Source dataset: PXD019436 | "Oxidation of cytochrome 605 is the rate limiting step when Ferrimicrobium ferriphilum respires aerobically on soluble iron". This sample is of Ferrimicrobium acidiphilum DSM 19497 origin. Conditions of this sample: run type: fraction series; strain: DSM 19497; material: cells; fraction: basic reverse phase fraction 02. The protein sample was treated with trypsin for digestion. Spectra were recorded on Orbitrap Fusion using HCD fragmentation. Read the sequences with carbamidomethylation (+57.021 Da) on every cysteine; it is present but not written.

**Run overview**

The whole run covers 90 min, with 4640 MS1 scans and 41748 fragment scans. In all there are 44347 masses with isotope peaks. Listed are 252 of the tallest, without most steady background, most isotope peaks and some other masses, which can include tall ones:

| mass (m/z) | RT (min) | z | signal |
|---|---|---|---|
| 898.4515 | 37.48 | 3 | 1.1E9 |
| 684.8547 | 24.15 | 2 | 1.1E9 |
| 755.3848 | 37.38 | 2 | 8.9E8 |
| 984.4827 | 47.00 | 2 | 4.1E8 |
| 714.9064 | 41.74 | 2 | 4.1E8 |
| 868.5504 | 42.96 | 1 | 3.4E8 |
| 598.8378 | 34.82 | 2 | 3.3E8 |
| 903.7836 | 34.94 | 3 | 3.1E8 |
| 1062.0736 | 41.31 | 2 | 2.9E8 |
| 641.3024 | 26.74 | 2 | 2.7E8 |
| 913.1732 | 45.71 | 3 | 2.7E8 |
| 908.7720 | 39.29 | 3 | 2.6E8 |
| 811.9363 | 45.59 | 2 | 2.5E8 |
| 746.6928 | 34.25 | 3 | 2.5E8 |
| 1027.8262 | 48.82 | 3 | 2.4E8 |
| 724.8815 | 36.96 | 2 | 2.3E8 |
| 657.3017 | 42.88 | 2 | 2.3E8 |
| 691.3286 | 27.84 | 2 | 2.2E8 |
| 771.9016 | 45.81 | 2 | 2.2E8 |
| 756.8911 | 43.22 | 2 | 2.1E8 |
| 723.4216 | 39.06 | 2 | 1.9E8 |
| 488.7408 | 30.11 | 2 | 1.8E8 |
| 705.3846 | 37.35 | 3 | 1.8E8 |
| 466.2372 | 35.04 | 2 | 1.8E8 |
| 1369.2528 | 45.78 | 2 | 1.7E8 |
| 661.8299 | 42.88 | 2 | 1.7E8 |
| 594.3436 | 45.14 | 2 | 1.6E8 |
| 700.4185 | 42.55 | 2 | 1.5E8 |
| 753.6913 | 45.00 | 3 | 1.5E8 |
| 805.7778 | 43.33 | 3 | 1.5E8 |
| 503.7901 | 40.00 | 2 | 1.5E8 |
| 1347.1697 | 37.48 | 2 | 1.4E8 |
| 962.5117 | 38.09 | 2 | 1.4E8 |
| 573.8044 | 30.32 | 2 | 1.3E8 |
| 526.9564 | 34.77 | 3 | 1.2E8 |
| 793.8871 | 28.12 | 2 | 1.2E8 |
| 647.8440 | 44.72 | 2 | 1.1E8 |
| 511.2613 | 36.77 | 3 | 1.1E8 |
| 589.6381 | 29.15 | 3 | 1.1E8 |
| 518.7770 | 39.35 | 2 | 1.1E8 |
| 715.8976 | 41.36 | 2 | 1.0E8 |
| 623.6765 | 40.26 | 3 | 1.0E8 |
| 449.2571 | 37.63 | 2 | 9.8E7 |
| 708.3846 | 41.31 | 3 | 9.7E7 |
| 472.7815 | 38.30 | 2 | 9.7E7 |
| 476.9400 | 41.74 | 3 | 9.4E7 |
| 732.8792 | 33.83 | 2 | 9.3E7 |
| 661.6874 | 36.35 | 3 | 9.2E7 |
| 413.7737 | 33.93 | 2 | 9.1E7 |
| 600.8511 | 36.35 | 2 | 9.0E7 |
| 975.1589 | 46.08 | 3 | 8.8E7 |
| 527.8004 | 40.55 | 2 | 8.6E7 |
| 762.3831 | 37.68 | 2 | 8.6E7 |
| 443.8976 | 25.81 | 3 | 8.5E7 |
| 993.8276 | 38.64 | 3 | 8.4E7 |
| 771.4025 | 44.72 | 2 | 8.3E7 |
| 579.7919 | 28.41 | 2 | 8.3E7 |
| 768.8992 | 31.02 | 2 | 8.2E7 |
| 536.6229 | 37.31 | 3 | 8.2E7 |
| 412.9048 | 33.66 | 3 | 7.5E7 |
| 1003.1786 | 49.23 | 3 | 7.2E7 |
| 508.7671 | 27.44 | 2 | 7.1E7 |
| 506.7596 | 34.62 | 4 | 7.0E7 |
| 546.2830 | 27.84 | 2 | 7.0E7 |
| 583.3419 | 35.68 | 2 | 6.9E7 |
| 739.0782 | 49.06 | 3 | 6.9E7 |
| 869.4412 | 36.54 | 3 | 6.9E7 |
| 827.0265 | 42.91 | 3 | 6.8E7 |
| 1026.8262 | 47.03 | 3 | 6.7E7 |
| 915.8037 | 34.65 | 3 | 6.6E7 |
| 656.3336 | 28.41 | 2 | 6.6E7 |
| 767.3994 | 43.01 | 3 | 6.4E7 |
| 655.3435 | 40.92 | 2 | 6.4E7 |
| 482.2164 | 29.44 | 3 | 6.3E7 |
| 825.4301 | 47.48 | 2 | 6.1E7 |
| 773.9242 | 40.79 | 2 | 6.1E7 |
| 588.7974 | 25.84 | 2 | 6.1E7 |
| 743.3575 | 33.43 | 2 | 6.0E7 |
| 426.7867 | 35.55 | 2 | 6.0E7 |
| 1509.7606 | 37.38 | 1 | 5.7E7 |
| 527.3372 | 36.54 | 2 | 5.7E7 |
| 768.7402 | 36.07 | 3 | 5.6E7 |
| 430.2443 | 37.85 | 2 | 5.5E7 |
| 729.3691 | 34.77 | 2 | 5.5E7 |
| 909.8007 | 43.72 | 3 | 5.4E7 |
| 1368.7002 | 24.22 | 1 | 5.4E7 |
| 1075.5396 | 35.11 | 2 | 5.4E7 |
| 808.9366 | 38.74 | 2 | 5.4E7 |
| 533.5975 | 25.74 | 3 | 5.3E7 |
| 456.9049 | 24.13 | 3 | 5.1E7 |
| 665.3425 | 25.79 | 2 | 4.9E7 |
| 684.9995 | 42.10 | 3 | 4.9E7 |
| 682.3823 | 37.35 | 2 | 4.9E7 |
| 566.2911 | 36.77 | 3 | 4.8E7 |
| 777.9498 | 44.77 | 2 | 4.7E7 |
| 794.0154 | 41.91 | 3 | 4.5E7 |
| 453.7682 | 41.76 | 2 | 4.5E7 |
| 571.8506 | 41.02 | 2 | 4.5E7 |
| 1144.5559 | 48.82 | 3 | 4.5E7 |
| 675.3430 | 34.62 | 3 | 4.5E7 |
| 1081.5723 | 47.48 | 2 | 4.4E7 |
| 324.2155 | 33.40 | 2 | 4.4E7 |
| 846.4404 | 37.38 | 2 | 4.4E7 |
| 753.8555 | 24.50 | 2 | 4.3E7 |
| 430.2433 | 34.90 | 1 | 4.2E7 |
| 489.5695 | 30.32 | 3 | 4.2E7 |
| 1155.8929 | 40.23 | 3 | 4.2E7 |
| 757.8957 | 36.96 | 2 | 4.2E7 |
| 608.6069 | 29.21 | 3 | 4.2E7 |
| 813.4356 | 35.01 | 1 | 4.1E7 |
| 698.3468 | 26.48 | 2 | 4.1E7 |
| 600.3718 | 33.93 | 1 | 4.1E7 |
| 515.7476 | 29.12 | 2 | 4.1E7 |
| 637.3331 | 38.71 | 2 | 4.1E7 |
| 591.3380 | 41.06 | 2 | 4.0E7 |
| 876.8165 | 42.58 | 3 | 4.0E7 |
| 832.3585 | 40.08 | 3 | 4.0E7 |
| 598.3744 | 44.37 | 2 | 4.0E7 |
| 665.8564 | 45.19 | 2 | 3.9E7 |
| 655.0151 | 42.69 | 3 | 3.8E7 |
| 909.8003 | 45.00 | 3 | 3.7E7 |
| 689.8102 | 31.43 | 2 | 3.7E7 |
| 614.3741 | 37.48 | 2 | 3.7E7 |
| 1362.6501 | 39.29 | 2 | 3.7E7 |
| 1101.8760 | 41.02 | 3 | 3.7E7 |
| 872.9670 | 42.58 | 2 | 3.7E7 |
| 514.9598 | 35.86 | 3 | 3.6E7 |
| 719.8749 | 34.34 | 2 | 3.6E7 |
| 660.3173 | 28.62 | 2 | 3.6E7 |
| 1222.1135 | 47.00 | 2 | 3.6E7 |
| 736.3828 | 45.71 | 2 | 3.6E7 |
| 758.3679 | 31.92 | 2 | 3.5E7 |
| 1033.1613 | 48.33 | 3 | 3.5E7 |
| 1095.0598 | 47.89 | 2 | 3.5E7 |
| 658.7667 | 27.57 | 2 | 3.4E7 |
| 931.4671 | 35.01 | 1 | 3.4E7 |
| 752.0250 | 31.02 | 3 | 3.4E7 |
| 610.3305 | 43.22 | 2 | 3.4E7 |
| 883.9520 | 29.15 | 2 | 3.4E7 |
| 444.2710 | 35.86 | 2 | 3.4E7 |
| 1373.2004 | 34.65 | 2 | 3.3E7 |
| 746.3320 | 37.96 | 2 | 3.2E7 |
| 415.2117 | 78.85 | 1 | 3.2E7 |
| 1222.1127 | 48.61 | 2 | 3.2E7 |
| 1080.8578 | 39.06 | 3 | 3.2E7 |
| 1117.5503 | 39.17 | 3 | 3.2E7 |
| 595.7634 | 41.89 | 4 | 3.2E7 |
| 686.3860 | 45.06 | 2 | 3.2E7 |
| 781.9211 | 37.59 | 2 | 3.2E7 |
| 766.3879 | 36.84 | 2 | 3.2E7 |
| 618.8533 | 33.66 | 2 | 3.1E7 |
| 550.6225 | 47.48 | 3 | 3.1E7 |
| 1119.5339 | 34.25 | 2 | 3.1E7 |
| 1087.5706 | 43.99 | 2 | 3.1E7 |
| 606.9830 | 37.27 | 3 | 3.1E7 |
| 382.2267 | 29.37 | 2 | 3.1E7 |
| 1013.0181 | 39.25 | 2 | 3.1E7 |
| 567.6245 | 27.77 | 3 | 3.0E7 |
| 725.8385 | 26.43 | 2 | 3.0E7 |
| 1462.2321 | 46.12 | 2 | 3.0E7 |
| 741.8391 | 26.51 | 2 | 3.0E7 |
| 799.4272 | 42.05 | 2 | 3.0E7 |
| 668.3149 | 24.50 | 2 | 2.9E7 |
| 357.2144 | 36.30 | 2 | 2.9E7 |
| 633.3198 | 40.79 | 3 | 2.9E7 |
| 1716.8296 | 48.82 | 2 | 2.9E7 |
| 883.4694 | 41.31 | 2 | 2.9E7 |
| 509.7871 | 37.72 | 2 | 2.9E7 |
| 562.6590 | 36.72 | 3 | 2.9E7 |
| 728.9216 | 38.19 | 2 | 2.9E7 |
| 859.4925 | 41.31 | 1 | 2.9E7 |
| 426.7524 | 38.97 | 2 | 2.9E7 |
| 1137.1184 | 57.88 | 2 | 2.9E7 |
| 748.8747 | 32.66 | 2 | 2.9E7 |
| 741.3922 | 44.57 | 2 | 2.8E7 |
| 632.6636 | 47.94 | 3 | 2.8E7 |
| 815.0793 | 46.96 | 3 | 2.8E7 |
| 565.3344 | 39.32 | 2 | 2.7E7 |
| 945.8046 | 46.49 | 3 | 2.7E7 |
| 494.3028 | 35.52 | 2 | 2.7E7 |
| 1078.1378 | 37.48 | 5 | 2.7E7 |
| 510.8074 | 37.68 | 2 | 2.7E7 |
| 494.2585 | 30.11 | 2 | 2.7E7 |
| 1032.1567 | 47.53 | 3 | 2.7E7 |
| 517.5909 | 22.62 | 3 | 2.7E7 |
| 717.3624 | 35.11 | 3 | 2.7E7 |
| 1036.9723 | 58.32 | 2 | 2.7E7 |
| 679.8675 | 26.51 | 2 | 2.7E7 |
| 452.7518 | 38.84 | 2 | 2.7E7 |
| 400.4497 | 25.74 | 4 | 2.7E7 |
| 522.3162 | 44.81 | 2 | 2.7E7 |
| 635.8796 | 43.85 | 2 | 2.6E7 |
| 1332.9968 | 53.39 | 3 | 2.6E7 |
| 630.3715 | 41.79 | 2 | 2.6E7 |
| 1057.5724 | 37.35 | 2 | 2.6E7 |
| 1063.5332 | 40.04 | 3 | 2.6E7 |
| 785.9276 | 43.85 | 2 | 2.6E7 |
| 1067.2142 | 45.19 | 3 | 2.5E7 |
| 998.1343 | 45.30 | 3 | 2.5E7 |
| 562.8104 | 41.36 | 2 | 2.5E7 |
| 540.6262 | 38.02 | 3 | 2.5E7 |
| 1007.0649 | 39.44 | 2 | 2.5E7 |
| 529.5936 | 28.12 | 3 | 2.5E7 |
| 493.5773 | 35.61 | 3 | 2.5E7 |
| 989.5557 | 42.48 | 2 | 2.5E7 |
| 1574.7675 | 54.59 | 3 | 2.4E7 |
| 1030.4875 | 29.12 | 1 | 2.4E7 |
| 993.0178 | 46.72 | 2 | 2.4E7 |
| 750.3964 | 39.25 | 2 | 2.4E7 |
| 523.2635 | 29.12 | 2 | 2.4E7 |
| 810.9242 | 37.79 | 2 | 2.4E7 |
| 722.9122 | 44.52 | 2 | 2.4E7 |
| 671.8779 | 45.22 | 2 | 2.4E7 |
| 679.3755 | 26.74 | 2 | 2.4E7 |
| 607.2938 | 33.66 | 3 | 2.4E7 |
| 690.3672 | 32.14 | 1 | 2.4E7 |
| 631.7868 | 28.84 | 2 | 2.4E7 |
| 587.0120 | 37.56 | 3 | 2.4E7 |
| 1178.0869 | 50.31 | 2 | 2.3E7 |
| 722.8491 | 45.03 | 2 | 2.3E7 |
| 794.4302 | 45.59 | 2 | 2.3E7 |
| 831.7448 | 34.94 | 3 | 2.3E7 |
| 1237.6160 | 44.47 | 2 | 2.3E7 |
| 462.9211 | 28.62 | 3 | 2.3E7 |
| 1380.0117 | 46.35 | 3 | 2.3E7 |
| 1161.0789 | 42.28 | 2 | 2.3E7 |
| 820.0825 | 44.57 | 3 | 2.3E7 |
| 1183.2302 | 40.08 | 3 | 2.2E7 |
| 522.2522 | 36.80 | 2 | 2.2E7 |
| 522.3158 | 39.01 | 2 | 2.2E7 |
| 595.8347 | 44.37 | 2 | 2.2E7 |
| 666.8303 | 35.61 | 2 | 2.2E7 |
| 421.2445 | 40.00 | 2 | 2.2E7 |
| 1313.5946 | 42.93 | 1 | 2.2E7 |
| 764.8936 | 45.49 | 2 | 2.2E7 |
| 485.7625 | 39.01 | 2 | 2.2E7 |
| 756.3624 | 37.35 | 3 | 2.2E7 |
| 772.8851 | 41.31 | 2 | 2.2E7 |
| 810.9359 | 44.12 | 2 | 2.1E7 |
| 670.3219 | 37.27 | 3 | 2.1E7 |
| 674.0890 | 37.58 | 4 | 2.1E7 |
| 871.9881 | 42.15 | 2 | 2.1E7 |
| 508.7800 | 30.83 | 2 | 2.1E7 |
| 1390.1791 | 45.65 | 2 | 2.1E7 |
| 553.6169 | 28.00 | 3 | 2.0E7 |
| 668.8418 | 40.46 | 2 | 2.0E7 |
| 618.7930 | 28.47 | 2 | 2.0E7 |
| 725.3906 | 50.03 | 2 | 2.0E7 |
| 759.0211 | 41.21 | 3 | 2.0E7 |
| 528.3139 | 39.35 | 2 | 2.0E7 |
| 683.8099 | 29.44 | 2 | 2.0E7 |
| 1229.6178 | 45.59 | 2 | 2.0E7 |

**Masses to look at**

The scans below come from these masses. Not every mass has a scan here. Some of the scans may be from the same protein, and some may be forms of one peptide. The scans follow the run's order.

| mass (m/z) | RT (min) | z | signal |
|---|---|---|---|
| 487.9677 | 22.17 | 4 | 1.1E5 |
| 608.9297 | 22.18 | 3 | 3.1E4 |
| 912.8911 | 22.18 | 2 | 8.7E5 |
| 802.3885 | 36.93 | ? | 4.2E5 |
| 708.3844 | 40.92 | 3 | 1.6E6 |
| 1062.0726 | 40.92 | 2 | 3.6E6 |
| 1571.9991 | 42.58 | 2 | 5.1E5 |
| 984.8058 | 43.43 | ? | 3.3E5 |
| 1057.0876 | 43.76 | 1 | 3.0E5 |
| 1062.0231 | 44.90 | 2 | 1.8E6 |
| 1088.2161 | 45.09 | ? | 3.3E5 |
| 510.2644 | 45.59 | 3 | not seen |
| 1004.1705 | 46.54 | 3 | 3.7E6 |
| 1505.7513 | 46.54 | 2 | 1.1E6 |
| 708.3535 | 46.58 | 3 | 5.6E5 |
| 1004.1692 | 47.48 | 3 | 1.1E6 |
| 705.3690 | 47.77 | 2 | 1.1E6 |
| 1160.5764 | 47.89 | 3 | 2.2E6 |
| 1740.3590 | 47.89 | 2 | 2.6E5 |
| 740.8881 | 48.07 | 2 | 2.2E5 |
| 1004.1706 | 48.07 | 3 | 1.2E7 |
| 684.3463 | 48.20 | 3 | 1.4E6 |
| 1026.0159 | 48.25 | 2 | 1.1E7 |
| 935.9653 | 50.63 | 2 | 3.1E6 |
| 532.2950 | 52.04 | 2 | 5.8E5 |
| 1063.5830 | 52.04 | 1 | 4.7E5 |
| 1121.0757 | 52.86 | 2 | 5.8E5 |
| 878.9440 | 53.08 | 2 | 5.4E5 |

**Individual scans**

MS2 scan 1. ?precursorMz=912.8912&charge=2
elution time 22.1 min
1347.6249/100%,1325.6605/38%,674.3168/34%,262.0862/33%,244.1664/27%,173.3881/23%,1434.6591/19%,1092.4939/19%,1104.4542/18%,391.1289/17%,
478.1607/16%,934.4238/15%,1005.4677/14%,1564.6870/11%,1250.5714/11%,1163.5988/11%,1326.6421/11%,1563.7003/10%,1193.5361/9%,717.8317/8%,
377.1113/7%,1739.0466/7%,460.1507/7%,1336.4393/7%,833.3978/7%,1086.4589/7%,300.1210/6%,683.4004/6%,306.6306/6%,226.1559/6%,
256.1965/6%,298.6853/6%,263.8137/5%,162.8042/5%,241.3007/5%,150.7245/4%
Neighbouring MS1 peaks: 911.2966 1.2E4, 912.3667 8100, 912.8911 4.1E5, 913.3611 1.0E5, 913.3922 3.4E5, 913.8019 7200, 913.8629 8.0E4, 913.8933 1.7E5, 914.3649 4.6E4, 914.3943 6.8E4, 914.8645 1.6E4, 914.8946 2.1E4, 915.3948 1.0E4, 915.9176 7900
Best hit: TCESPGTSATECGSGVPK
Certainty: confident, 99%
From: Bacterial extracellular solute-binding protein (FEAC_09250, A0A0D8FVB3)
Fragment annotation:
226.1559,y2-H2O
244.1664,y2
262.0862,b2
377.1113,int CES
391.1289,b3
460.1507,b4-H2O
478.1607,b4
674.3168,y14++
717.8317,y15++
934.4238,y9
1005.4677,y10
1092.4939,y11
1250.5714,y13
1347.6249,y14
1434.6591,y15
1563.7003,y16

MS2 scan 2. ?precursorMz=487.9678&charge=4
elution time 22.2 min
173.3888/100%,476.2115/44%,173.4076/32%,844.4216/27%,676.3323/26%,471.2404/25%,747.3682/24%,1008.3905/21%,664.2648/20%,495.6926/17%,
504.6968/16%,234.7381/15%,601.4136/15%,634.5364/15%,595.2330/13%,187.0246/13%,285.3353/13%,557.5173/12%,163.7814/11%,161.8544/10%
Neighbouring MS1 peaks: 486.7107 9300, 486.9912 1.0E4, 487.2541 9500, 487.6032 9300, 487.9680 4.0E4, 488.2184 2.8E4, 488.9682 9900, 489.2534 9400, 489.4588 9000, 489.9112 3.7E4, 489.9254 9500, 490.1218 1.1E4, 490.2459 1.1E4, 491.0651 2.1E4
Best hit: no peptide assigned

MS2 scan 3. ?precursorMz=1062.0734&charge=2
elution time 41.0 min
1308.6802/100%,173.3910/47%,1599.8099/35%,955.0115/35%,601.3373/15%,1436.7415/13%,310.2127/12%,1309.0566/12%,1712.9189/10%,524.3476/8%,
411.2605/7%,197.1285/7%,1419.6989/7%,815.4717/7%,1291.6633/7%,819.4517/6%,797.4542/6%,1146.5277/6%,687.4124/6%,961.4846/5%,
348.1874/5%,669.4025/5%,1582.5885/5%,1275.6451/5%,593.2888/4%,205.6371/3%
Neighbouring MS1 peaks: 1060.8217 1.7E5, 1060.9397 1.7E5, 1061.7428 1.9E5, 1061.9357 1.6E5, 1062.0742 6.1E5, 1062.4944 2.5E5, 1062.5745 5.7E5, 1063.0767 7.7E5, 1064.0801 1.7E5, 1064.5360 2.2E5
Best hit: TLPVIYQPSAAYSISAISNK
Certainty: probable, 90%
From: Bacterial extracellular solute-binding protein (FEAC_09250, A0A0D8FVB3)
Fragment annotation:
197.1285,b2-H2O
310.2127,int LPV
348.1874,y3
411.2605,b4
524.3476,b5
601.3373,y6-H2O
669.4025,b6-H2O
687.4124,b6
797.4542,b7-H2O
815.4717,b7
819.4517,y8
955.0115,y18++
1291.6633,y13-NH3
1308.6802,y13
1419.6989,y14-NH3
1436.7415,y14
1599.8099,y15
1712.9189,y16

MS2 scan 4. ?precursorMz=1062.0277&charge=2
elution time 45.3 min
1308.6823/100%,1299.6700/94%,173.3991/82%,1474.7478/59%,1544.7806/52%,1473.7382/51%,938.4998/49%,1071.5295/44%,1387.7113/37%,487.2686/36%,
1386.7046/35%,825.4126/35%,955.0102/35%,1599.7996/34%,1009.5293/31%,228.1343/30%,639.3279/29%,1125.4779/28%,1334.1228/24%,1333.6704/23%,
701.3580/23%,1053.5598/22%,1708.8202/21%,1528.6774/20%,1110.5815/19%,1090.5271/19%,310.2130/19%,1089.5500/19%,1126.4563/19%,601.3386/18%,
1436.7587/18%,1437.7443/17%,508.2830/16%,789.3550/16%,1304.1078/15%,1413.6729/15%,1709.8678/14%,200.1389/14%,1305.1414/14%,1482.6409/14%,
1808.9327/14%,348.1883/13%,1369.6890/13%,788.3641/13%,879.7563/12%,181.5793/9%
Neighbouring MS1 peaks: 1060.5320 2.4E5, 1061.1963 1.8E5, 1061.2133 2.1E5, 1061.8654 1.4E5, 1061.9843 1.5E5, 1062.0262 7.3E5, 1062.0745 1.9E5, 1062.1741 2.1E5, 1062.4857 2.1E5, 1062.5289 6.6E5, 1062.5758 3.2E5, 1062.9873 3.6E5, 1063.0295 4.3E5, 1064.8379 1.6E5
Best hit: NLSTYASSPIW[+15.9949]SVVDGPWK
Certainty: unlikely, 35%
From: Bacterial extracellular solute-binding protein (FEAC_09250, A0A0D8FVB3), if the peptide is right
Fragment annotation:
200.1389,a2
228.1343,b2
487.2686,y4
701.3580,y6
1071.5295,y9-H2O
1089.5500,y9
1299.6700,y11
1369.6890,y12-NH3
1386.7046,y12
1387.7113,y12 13C
1473.7382,y13
1474.7478,y13 13C
1544.7806,y14

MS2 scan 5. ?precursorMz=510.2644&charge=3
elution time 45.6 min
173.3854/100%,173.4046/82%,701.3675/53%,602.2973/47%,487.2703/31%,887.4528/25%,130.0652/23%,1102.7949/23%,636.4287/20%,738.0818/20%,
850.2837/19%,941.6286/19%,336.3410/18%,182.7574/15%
Best hit: ASSPIWSVVDGPWK
Certainty: probable, 90%
From: Bacterial extracellular solute-binding protein (FEAC_09250, A0A0D8FVB3)
Fragment annotation:
487.2703,y4
602.2973,y5
701.3675,y6
887.4528,y8

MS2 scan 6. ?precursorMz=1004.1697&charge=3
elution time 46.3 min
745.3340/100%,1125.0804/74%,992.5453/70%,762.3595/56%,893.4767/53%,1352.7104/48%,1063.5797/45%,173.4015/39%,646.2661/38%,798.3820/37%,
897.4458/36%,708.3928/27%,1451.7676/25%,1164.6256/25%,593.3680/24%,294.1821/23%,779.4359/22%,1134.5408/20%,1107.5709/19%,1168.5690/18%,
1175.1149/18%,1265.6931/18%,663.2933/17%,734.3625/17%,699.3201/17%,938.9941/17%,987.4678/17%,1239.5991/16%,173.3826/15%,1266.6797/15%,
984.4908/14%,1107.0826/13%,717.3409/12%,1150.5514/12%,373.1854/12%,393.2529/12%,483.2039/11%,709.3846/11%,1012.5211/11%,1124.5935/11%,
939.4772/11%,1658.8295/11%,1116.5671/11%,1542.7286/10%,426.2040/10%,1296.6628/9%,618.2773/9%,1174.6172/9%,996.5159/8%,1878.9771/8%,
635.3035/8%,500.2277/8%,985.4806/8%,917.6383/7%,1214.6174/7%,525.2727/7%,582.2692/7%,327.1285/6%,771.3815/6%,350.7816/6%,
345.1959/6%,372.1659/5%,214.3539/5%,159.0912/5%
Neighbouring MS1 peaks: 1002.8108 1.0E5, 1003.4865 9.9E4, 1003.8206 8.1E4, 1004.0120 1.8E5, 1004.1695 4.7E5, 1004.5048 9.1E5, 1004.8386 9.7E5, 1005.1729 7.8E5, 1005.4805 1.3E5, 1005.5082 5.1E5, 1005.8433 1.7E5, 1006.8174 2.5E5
Best hit: ANWGAYVPGAFPDNVVSTTAVNAN[+0.9840]TVVFK
Certainty: confident, 99%
From: Bacterial extracellular solute-binding protein (FEAC_09250, A0A0D8FVB3)
Fragment annotation:
159.0912,Imm-W
294.1821,y2
327.1285,int PDN
372.1659,b3
373.1854,int PGAF
393.2529,y3
483.2039,b5-NH3
500.2277,b5
525.2727,int PDNVV
593.3680,y5
646.2661,b6-NH3
663.2933,b6
708.3928,y6
734.3625,a7
745.3340,b7-NH3
762.3595,b7
779.4359,y7
893.4767,y8
938.9941,y18++
987.4678,b10
992.5453,y9
1012.5211,y19++
1063.5797,y10
1116.5671,y22-NH3++
1125.0804,y22++
1134.5408,b11
1164.6256,y11
1174.6172,y23++
1175.1149,y23++ 13C
1265.6931,y12
1352.7104,y13
1451.7676,y14
1542.7286,b15-NH3

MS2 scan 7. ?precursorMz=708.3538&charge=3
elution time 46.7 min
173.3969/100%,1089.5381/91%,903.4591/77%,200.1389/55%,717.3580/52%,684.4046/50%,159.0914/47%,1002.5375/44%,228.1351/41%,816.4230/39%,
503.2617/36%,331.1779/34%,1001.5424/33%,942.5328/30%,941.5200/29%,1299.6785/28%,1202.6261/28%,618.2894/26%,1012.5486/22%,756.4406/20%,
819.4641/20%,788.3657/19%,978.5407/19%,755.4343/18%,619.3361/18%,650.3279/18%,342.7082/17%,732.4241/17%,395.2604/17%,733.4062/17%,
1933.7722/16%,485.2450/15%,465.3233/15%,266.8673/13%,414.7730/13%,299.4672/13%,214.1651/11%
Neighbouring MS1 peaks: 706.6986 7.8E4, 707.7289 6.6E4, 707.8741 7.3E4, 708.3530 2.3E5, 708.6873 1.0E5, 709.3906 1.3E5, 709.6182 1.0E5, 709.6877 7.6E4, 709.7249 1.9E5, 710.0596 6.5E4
Best hit: NLSTYASSPIWSVVDGPW[+15.9949]K
Certainty: likely, 70%
From: Bacterial extracellular solute-binding protein (FEAC_09250, A0A0D8FVB3), if the peptide is right
Fragment annotation:
159.0914,Imm-W
200.1389,a2
228.1351,b2
331.1779,y2-H2O
503.2617,y4
618.2894,y5
717.3580,y6
816.4230,y7
903.4591,y8
1089.5381,y9
1202.6261,y10
1299.6785,y11

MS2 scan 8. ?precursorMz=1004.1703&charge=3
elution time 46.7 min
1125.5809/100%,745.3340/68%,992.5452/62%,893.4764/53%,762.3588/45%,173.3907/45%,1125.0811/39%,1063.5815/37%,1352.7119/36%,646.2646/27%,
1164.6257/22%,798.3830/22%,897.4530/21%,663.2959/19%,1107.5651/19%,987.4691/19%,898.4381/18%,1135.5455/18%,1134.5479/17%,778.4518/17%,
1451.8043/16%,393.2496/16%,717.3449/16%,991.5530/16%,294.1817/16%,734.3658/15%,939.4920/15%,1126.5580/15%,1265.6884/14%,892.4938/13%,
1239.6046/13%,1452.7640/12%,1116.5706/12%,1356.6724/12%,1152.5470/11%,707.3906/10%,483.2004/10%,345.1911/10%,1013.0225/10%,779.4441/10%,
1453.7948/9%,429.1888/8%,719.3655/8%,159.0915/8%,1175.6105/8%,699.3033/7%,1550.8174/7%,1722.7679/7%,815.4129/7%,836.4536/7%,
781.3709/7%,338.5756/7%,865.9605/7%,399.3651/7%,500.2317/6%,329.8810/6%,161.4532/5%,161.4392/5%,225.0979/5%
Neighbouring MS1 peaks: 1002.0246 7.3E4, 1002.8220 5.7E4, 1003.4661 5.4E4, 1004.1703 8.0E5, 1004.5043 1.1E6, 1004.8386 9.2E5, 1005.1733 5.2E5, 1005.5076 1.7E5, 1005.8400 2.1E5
The same precursor as scan 6 and at about the same time. A modification may sit on another residue here, which would move the fragments between the two sites. Shared peaks include scan 6's y3, y8, y9, y10, y11, y12, y13 and y22++.
Best hit: ANWGAYVPGAFPDNVVSTTAVN[+0.9840]ANTVVFK
Certainty: probable, 90%
Alternatives: ANWGAYVPGAFPDNVVSTTAVNAN[+0.9840]TVVFK (unlikely, 10%)
From: Bacterial extracellular solute-binding protein (FEAC_09250, A0A0D8FVB3)
Fragment annotation (top candidate):
159.0915,Imm-W
294.1817,y2
393.2496,y3
429.1888,b4
483.2004,b5-NH3
500.2317,b5
646.2646,b6-NH3
663.2959,b6
734.3658,a7
745.3340,b7-NH3
762.3588,b7
778.4518,y7
893.4764,y8
898.4381,b9-H2O
987.4691,b10
992.5452,y9
1063.5815,y10
1116.5706,y22-NH3++
1125.0811,y22++
1125.5809,y22++ 13C
1134.5479,b11
1135.5455,b11 13C
1164.6257,y11
1265.6884,y12
1352.7119,y13
1550.8174,y15

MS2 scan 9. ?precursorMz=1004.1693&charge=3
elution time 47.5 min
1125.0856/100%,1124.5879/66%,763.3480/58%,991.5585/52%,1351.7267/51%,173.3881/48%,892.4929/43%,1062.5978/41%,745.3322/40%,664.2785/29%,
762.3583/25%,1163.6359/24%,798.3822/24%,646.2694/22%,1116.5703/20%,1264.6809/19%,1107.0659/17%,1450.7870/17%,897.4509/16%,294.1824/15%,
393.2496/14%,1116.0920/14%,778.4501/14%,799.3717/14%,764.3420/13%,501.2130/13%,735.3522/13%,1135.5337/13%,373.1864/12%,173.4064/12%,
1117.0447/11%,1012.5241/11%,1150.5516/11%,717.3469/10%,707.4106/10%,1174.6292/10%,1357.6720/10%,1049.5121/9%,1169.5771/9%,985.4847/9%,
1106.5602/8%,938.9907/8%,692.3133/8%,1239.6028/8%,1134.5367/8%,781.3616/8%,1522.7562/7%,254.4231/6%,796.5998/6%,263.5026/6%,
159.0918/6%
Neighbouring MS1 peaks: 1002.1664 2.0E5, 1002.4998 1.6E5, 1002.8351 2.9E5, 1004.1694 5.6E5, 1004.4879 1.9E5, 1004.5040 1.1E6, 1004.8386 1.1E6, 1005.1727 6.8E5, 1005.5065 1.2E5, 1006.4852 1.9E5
The same precursor as scan 8. A modification may sit on another residue here, which would move the fragments between the two sites. The peaks in common include that scan's y2, y3 and y7.
Best hit: AN[+0.9840]WGAYVPGAFPDNVVSTTAVNANTVVFK
Certainty: probable, 90%
From: Bacterial extracellular solute-binding protein (FEAC_09250, A0A0D8FVB3)
Fragment annotation:
159.0918,Imm-W
294.1824,y2
373.1864,int PGAF
393.2496,y3
501.2130,b5
646.2694,b6-H2O
664.2785,b6
707.4106,y6
735.3522,a7
745.3322,b7-H2O
763.3480,b7
778.4501,y7
892.4929,y8
991.5585,y9
1062.5978,y10
1116.0920,y22-NH3++
1124.5879,y22++
1125.0856,y22++ 13C
1135.5337,b11
1163.6359,y11
1264.6809,y12
1351.7267,y13
1450.7870,y14

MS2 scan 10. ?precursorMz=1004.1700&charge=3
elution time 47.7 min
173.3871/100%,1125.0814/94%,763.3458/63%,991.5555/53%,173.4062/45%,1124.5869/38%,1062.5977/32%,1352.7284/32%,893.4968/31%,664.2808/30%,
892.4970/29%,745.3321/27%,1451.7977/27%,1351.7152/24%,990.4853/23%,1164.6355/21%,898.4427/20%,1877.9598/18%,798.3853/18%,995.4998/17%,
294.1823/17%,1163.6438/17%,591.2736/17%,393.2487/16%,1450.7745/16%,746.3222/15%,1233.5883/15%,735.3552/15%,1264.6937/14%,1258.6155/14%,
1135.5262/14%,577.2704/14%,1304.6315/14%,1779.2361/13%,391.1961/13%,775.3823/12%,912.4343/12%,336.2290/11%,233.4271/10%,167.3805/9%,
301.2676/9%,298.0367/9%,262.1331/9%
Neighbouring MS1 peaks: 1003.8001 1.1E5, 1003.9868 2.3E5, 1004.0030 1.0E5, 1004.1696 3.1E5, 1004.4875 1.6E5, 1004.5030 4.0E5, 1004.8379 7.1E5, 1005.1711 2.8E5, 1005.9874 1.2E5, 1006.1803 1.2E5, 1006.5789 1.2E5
Same precursor as scan 9 and at about the same time. The peaks in common include scan 9's y8, y9, y10, y11, y12, y13, y14 and y22++.
Best hit: AN[+0.9840]WGAYVPGAFPDNVVSTTAVNANTVVFK
Certainty: likely, 80%
From: Bacterial extracellular solute-binding protein (FEAC_09250, A0A0D8FVB3), if the peptide is right
Fragment annotation:
294.1823,y2
391.1961,int GAYV
393.2487,y3
664.2808,b6
745.3321,b7-H2O
746.3222,b7-NH3
763.3458,b7
892.4970,y8
893.4968,y8 13C
991.5555,y9
1062.5977,y10
1124.5869,y22++
1125.0814,y22++ 13C
1135.5262,b11
1163.6438,y11
1264.6937,y12
1351.7152,y13
1352.7284,y13 13C
1450.7745,y14

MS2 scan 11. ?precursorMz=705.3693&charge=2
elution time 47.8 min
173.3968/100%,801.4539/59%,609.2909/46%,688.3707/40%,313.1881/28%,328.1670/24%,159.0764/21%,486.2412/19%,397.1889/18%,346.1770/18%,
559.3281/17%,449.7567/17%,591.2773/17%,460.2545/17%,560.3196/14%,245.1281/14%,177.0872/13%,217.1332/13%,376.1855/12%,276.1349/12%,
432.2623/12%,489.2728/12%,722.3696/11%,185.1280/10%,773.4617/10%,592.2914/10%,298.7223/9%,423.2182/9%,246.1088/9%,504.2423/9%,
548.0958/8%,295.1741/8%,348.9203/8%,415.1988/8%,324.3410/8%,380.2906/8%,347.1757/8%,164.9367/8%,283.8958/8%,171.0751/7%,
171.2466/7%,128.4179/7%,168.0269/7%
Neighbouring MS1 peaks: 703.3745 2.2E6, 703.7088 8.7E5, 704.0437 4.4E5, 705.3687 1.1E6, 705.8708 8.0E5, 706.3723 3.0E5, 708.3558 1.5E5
Best hit: LAQFVELPFTSAS
Certainty: confident, 99%
From: Bacterial extracellular solute-binding protein (FEAC_09250, A0A0D8FVB3)
Fragment annotation:
159.0764,y2-H2O
177.0872,y2
185.1280,b2
217.1332,int PF-CO
245.1281,int PF
246.1088,y3-H2O
276.1349,int QF
295.1741,b3-H2O
313.1881,b3
328.1670,int PFT-H2O
346.1770,int PFT
376.1855,int FVE
432.2623,a4
460.2545,b4
489.2728,int FVEL
559.3281,b5
591.2773,y6-H2O
609.2909,y6
688.3707,b6
722.3696,y7
773.4617,a7
801.4539,b7

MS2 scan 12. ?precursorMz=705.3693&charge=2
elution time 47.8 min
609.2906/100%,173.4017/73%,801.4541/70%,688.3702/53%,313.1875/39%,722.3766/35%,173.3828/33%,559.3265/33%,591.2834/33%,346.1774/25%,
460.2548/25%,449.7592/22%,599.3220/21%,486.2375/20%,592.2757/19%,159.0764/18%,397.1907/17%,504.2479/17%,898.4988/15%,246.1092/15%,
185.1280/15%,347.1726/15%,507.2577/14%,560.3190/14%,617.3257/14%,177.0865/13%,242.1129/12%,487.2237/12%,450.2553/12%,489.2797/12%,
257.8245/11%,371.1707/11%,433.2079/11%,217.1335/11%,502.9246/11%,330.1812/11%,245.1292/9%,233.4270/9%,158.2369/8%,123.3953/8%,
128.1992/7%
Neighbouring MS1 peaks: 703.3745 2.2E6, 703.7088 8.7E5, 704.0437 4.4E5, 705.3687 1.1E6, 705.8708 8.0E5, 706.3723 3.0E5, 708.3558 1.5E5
Same precursor as scan 11 and at about the same time. The peaks in common include scan 11's b3, b4, b5, b6, b7, y2, y6 and y7.
Best hit: LAQFVELPFTSAS
Certainty: confident, 99%
From: Bacterial extracellular solute-binding protein (FEAC_09250, A0A0D8FVB3)
Fragment annotation:
159.0764,y2-H2O
177.0865,y2
185.1280,b2
217.1335,int PF-CO
245.1292,int PF
246.1092,y3-H2O
313.1875,b3
346.1774,int PFT
347.1726,int AQF
433.2079,int PFTS
460.2548,b4
504.2479,int QFVE
559.3265,b5
591.2834,y6-H2O
609.2906,y6
688.3702,b6
722.3766,y7
801.4541,b7
898.4988,b8

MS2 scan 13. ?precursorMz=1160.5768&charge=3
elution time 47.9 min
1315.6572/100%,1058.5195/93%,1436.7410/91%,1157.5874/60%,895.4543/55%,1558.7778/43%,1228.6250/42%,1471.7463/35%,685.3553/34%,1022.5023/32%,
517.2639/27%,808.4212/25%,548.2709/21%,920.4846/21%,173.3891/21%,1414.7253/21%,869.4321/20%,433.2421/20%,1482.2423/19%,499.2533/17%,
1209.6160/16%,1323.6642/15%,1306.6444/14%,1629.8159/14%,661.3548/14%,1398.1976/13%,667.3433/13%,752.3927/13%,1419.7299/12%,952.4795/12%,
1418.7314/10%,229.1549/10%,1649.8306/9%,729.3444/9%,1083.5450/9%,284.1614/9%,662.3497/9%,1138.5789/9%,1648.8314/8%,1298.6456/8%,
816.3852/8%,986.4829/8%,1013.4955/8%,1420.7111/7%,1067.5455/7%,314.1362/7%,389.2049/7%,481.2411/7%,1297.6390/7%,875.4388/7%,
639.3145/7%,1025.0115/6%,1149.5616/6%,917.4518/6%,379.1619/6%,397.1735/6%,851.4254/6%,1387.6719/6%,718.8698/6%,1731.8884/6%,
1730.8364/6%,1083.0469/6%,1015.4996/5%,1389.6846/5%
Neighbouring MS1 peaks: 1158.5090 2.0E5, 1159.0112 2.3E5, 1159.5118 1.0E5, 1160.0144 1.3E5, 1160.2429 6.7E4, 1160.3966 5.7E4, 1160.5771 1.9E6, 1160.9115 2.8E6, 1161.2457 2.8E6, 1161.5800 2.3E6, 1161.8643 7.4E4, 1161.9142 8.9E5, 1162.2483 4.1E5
Best hit: TSLSQPAPSPTAANLPDTTASGVSAVYSFLN[+0.9840]SQAK
Certainty: confident, 98%
From: Bacterial extracellular solute-binding protein (FEAC_09250, A0A0D8FVB3)
Fragment annotation:
284.1614,b3-H2O
314.1362,int PDT
389.2049,b4
433.2421,y4
499.2533,b5-H2O
517.2639,b5
548.2709,y5
661.3548,y6
667.3433,b7-H2O
685.3553,b7
808.4212,y7
851.4254,b9-H2O
869.4321,b9
895.4543,y8
1013.4955,y20-H2O++
1022.5023,y20++
1058.5195,y9
1067.5455,b11
1138.5789,b12
1157.5874,y10
1209.6160,b13
1228.6250,y11
1297.6390,y12-H2O
1298.6456,y12-H2O 13C
1306.6444,b14-NH3
1315.6572,y12
1323.6642,b14
1389.6846,y28-NH3++
1398.1976,y28++
1414.7253,y13
1418.7314,b15-H2O
1419.7299,b15-NH3
1436.7410,b15
1471.7463,y14
1482.2423,y30++
1558.7778,y15
1629.8159,y16
1648.8314,b17
1649.8306,b17 13C

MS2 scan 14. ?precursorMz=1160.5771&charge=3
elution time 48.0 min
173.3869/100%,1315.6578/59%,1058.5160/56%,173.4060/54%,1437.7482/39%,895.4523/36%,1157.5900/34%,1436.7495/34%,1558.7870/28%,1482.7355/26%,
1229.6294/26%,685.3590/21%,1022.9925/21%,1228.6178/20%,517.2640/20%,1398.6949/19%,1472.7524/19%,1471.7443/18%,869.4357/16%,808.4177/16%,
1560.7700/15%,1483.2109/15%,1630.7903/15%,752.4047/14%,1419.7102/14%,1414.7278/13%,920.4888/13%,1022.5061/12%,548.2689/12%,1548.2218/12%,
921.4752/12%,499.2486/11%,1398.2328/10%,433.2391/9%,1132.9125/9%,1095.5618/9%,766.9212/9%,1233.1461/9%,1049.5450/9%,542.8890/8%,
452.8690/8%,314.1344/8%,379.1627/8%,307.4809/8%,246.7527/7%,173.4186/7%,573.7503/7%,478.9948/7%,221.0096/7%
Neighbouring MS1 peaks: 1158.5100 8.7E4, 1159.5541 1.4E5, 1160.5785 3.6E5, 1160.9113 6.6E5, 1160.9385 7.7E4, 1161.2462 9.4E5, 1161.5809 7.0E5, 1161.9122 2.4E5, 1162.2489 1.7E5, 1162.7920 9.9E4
The same precursor as scan 13 and at about the same time. Shared peaks include scan 13's y9, y10, y11, y12, y13, y14, y15 and y20++.
Best hit: TSLSQPAPSPTAANLPDTTASGVSAVYSFLN[+0.9840]SQAK
Certainty: probable, 85%
From: Bacterial extracellular solute-binding protein (FEAC_09250, A0A0D8FVB3)
Fragment annotation:
314.1344,int PDT
433.2391,y4
499.2486,b5-H2O
517.2640,b5
548.2689,y5
685.3590,b7
808.4177,y7
869.4357,b9
895.4523,y8
1022.5061,y20++
1049.5450,b11-H2O
1058.5160,y9
1157.5900,y10
1228.6178,y11
1229.6294,y11 13C
1315.6578,y12
1414.7278,y13
1419.7102,b15-NH3
1436.7495,b15
1437.7482,b15 13C
1471.7443,y14
1472.7524,y14 13C
1558.7870,y15
1630.7903,b17-H2O

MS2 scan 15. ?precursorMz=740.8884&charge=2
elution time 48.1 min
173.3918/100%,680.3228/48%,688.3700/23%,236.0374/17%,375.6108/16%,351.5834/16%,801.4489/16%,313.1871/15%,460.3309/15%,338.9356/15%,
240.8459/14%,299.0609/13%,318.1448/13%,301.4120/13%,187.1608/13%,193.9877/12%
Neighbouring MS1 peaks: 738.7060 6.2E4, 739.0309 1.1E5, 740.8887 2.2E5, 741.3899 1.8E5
Against scan 11, the neutral mass is about 71.04 Da heavier. The peaks in common include scan 11's b3, b6 and b7. Shifted by that mass: scan 11's y6 to 680.3228 (y7 here).
Best hit: LAQFVELPFTSASA
Certainty: possible, 60%
From: Bacterial extracellular solute-binding protein (FEAC_09250, A0A0D8FVB3), if the peptide is right
Fragment annotation:
313.1871,b3
680.3228,y7
688.3700,b6
801.4489,b7

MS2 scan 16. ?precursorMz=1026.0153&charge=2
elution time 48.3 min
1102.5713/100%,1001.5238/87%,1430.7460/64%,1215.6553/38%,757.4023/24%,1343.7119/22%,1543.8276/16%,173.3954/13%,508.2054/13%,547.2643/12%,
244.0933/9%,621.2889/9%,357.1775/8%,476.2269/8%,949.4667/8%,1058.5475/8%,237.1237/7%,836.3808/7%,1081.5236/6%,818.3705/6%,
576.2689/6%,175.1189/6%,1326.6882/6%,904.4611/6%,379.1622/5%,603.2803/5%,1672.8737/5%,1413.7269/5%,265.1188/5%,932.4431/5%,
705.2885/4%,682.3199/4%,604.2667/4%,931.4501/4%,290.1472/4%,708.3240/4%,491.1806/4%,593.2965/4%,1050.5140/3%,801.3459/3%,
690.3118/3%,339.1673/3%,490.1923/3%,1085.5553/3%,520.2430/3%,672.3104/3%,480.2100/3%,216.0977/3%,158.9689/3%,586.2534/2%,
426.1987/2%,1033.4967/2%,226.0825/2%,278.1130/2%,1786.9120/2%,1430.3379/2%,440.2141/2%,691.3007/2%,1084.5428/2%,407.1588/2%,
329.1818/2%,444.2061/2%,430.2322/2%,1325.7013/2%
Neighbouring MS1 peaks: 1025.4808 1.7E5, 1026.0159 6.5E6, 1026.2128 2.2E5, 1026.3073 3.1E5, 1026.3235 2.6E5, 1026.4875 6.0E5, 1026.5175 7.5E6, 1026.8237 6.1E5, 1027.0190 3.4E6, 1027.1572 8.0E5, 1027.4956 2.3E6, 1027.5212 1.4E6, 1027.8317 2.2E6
Best hit: TYNELSQITPFPIAWDR
Certainty: confident, 99%
From: Bacterial extracellular solute-binding protein (FEAC_09250, A0A0D8FVB3)
Fragment annotation:
175.1189,y1
216.0977,int SQ
226.0825,int NE-H2O
237.1237,a2
244.0933,int NE
265.1188,b2
278.1130,int YN
290.1472,y2
329.1818,int LSQ
339.1673,int NEL-H2O
357.1775,int NEL
379.1622,b3
407.1588,int YNE
430.2322,int SQIT
476.2269,y3
480.2100,a4
490.1923,b4-H2O
491.1806,b4-NH3
508.2054,b4
520.2430,int YNEL
547.2643,y4
593.2965,a5
603.2803,b5-H2O
604.2667,b5-NH3
621.2889,b5
690.3118,b6-H2O
691.3007,b6-NH3
708.3240,b6
757.4023,y6
818.3705,b7-H2O
836.3808,b7
931.4501,b8-H2O
932.4431,b8-NH3
949.4667,b8
1001.5238,y8
1050.5140,b9
1102.5713,y9
1215.6553,y10
1325.7013,y11-H2O
1326.6882,y11-NH3
1343.7119,y11
1413.7269,y12-NH3
1430.7460,y12
1543.8276,y13
1672.8737,y14
1786.9120,y15

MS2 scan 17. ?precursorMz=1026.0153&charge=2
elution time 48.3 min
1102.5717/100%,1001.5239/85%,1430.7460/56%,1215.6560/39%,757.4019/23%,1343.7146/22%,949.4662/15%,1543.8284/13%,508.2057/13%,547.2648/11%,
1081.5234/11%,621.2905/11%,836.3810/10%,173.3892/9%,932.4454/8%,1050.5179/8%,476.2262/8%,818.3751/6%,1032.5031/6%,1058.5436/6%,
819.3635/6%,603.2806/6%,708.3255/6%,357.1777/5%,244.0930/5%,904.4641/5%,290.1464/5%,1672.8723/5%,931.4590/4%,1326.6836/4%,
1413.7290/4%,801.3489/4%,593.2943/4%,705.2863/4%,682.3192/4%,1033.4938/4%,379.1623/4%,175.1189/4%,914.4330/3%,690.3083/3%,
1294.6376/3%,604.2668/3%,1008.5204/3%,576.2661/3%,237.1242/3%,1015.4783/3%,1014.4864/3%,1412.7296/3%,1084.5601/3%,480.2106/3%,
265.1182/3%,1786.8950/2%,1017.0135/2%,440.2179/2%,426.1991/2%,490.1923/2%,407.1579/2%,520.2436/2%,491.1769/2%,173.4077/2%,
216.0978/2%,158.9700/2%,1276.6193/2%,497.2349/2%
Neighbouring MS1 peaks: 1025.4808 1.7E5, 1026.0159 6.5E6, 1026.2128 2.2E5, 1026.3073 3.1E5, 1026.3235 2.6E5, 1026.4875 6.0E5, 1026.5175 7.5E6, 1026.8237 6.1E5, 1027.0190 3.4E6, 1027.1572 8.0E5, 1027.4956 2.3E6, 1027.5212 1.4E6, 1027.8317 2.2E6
Same precursor as scan 16 and at about the same time. Recurring here: that scan's y6, y8, y9, y10, y11, y12, y13 and y14.
Best hit: TYNELSQITPFPIAWDR
Certainty: confident, 99%
From: Bacterial extracellular solute-binding protein (FEAC_09250, A0A0D8FVB3)
Fragment annotation:
175.1189,y1
216.0978,int SQ
237.1242,a2
244.0930,int NE
265.1182,b2
290.1464,y2
357.1777,int NEL
379.1623,b3
407.1579,int YNE
476.2262,y3
480.2106,a4
490.1923,b4-H2O
491.1769,b4-NH3
508.2057,b4
520.2436,int YNEL
547.2648,y4
593.2943,a5
603.2806,b5-H2O
604.2668,b5-NH3
621.2905,b5
690.3083,b6-H2O
708.3255,b6
757.4019,y6
818.3751,b7-H2O
836.3810,b7
904.4641,y7
931.4590,b8-H2O
932.4454,b8-NH3
949.4662,b8
1001.5239,y8
1017.0135,precursor-H2O++
1032.5031,b9-H2O
1033.4938,b9-NH3
1050.5179,b9
1084.5601,y9-H2O
1102.5717,y9
1215.6560,y10
1276.6193,b11-H2O
1294.6376,b11
1326.6836,y11-NH3
1343.7146,y11
1412.7296,y12-H2O
1413.7290,y12-NH3
1430.7460,y12
1543.8284,y13
1672.8723,y14

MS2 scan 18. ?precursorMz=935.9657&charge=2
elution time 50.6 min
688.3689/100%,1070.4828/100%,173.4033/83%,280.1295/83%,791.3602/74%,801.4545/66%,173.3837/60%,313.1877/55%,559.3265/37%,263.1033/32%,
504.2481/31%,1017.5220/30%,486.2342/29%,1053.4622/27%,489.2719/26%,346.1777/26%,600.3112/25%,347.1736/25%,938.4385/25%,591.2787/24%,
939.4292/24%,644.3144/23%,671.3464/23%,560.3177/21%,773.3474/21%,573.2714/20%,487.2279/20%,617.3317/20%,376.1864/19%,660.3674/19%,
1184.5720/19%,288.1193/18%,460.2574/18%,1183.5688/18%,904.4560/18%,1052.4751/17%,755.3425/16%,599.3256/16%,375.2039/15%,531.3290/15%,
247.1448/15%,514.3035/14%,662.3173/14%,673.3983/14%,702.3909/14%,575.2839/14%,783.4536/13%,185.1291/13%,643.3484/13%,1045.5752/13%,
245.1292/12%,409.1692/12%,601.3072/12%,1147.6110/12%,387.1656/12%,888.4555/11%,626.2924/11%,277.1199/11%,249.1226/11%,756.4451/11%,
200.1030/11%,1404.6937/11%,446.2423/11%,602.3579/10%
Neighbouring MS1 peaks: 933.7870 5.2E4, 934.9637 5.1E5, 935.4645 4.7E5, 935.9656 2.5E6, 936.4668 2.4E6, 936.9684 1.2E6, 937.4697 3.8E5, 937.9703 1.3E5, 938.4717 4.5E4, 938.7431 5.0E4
Against scan 11, this peptide measures about 461.19 Da heavier. Recurring here: that scan's b2, b3, b4, b5, b6 and b7. Moved by the same mass: scan 11's y6 to 1070.4828 (y10 here), y7 to 1183.5688 (y11 here).
Best hit: LAQFVELPFTSASAEFN
Certainty: confident, 99%
From: Bacterial extracellular solute-binding protein (FEAC_09250, A0A0D8FVB3)
Fragment annotation:
185.1291,b2
263.1033,y2-NH3
280.1295,y2
288.1193,int SAE
313.1877,b3
346.1777,int PFT
347.1736,int AQF
375.2039,int QFV
376.1864,int FVE
409.1692,y3
446.2423,int AQFV
460.2574,b4
489.2719,int FVEL
504.2481,int QFVE
531.3290,a5
559.3265,b5
591.2787,int PFTSAS
671.3464,b6-NH3
688.3689,b6
801.4545,b7
1045.5752,b9
1052.4751,y10-H2O
1053.4622,y10-NH3
1070.4828,y10
1183.5688,y11
1184.5720,y11 13C

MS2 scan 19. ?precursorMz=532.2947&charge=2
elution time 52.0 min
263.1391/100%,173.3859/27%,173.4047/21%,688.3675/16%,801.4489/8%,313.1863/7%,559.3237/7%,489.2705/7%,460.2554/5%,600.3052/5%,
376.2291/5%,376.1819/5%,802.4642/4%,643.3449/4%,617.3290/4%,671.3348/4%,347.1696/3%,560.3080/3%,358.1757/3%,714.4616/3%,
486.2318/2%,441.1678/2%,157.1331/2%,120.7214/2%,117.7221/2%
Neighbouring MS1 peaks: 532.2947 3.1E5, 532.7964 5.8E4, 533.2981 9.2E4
Against scan 11, this peptide measures about 346.15 Da lighter. The peaks in common include that scan's b3, b4, b5, b6 and b7. Shifted by that mass: that scan's y6 to 263.1391 (y2 here).
Best hit: LAQFVELPF
Certainty: confident, 99%
From: Bacterial extracellular solute-binding protein (FEAC_09250, A0A0D8FVB3)
Fragment annotation:
157.1331,a2
263.1391,y2
313.1863,b3
347.1696,int AQF
460.2554,b4
489.2705,int FVEL
559.3237,b5
671.3348,b6-NH3
688.3675,b6
801.4489,b7

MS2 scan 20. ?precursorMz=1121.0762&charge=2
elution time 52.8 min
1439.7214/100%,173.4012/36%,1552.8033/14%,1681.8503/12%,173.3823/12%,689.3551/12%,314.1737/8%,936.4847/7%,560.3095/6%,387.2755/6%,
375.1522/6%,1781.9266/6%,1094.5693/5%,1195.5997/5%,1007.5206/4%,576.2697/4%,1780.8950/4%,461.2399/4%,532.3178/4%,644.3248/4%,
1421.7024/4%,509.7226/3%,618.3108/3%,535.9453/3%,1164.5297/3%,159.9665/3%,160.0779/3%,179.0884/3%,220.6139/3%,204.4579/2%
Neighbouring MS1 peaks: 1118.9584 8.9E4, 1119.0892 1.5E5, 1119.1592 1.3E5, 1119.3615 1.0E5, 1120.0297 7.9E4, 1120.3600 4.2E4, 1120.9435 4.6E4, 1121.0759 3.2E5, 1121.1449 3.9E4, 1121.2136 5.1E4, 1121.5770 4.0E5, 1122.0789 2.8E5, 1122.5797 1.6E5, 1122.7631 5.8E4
Best hit: LAQ[+0.9840]FVELPFTSASAEFN[+0.9840]VLR
Certainty: probable, 95%
From: Bacterial extracellular solute-binding protein (FEAC_09250, A0A0D8FVB3)
Fragment annotation:
314.1737,b3
387.2755,y3
461.2399,b4
532.3178,a5
560.3095,b5
689.3551,b6
936.4847,y8
1007.5206,y9
1094.5693,y10
1195.5997,y11
1421.7024,y13-H2O
1439.7214,y13
1552.8033,y14
1681.8503,y15
1780.8950,y16

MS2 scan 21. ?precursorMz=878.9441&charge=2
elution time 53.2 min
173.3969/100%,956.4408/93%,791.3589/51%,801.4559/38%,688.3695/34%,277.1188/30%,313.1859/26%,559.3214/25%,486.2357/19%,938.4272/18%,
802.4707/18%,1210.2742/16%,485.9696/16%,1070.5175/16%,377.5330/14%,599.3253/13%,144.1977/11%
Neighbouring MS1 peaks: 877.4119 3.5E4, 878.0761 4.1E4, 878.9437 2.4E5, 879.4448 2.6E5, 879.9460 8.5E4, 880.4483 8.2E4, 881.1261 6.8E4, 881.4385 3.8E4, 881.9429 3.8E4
Against scan 18, this peptide measures about 114.04 Da lighter. Recurring here: that scan's b3, b5, b6 and b7. Shifted by that mass: scan 18's y10 to 956.4408 (y9 here).
Best hit: LAQFVELPFTSASAEF
Certainty: probable, 90%
From: Bacterial extracellular solute-binding protein (FEAC_09250, A0A0D8FVB3)
Fragment annotation:
277.1188,y2-H2O
313.1859,b3
559.3214,b5
688.3695,b6
801.4559,b7
938.4272,y9-H2O
956.4408,y9

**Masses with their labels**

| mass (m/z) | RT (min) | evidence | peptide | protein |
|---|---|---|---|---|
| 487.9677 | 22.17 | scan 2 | no label | - |
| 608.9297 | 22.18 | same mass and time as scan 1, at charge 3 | TCESPGTSATECGSGVPK | Bacterial extracellular solute-binding protein (A0A0D8FVB3) |
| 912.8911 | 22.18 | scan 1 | TCESPGTSATECGSGVPK | Bacterial extracellular solute-binding protein (A0A0D8FVB3) |
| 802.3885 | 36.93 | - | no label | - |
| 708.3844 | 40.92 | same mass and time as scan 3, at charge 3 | TLPVIYQPSAAYSISAISNK | Bacterial extracellular solute-binding protein (A0A0D8FVB3) |
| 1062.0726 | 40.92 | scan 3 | TLPVIYQPSAAYSISAISNK | Bacterial extracellular solute-binding protein (A0A0D8FVB3) |
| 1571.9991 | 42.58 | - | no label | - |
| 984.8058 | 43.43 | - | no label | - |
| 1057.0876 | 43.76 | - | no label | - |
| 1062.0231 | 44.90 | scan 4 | NLSTYASSPIW[+15.9949]SVVDGPWK (only a guess) | Bacterial extracellular solute-binding protein (A0A0D8FVB3), if the peptide is right |
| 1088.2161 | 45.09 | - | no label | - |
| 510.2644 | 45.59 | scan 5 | ASSPIWSVVDGPWK | Bacterial extracellular solute-binding protein (A0A0D8FVB3) |
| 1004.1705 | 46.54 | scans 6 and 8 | ANWGAYVPGAFPDNVVSTTAVNAN[+0.9840]TVVFK | Bacterial extracellular solute-binding protein (A0A0D8FVB3) |
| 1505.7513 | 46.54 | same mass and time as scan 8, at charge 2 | ANWGAYVPGAFPDNVVSTTAVN[+0.9840]ANTVVFK (site uncertain) | Bacterial extracellular solute-binding protein (A0A0D8FVB3) |
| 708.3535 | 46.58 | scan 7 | NLSTYASSPIWSVVDGPW[+15.9949]K (uncertain) | Bacterial extracellular solute-binding protein (A0A0D8FVB3), if the peptide is right |
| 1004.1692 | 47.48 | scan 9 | AN[+0.9840]WGAYVPGAFPDNVVSTTAVNANTVVFK | Bacterial extracellular solute-binding protein (A0A0D8FVB3) |
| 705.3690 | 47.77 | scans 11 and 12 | LAQFVELPFTSAS | Bacterial extracellular solute-binding protein (A0A0D8FVB3) |
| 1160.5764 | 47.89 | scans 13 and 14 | TSLSQPAPSPTAANLPDTTASGVSAVYSFLN[+0.9840]SQAK | Bacterial extracellular solute-binding protein (A0A0D8FVB3) |
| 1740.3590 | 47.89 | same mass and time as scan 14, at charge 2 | TSLSQPAPSPTAANLPDTTASGVSAVYSFLN[+0.9840]SQAK | Bacterial extracellular solute-binding protein (A0A0D8FVB3) |
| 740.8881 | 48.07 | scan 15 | LAQFVELPFTSASA (uncertain) | Bacterial extracellular solute-binding protein (A0A0D8FVB3), if the peptide is right |
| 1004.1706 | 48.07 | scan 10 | AN[+0.9840]WGAYVPGAFPDNVVSTTAVNANTVVFK (uncertain) | Bacterial extracellular solute-binding protein (A0A0D8FVB3), if the peptide is right |
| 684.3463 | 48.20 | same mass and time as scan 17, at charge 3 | TYNELSQITPFPIAWDR | Bacterial extracellular solute-binding protein (A0A0D8FVB3) |
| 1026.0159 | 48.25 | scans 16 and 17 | TYNELSQITPFPIAWDR | Bacterial extracellular solute-binding protein (A0A0D8FVB3) |
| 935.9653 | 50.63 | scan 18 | LAQFVELPFTSASAEFN | Bacterial extracellular solute-binding protein (A0A0D8FVB3) |
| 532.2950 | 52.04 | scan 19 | LAQFVELPF | Bacterial extracellular solute-binding protein (A0A0D8FVB3) |
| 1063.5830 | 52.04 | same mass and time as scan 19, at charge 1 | LAQFVELPF | Bacterial extracellular solute-binding protein (A0A0D8FVB3) |
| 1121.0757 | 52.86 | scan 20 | LAQ[+0.9840]FVELPFTSASAEFN[+0.9840]VLR | Bacterial extracellular solute-binding protein (A0A0D8FVB3) |
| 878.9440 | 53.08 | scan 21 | LAQFVELPFTSASAEF | Bacterial extracellular solute-binding protein (A0A0D8FVB3) |

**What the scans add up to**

- Scans 1, 3, 5, 6, 8, 9, 11, 12, 13, 14, 16, 17, 18, 19, 20 and 21: 11 peptides of Bacterial extracellular solute-binding protein (FEAC_09250, A0A0D8FVB3). These scans cover residues 144-172, 183-234, 240-253, 279-298, 427-444 and 572-591 of its 612 residues. Scans 4, 7, 10 and 15 may belong here too.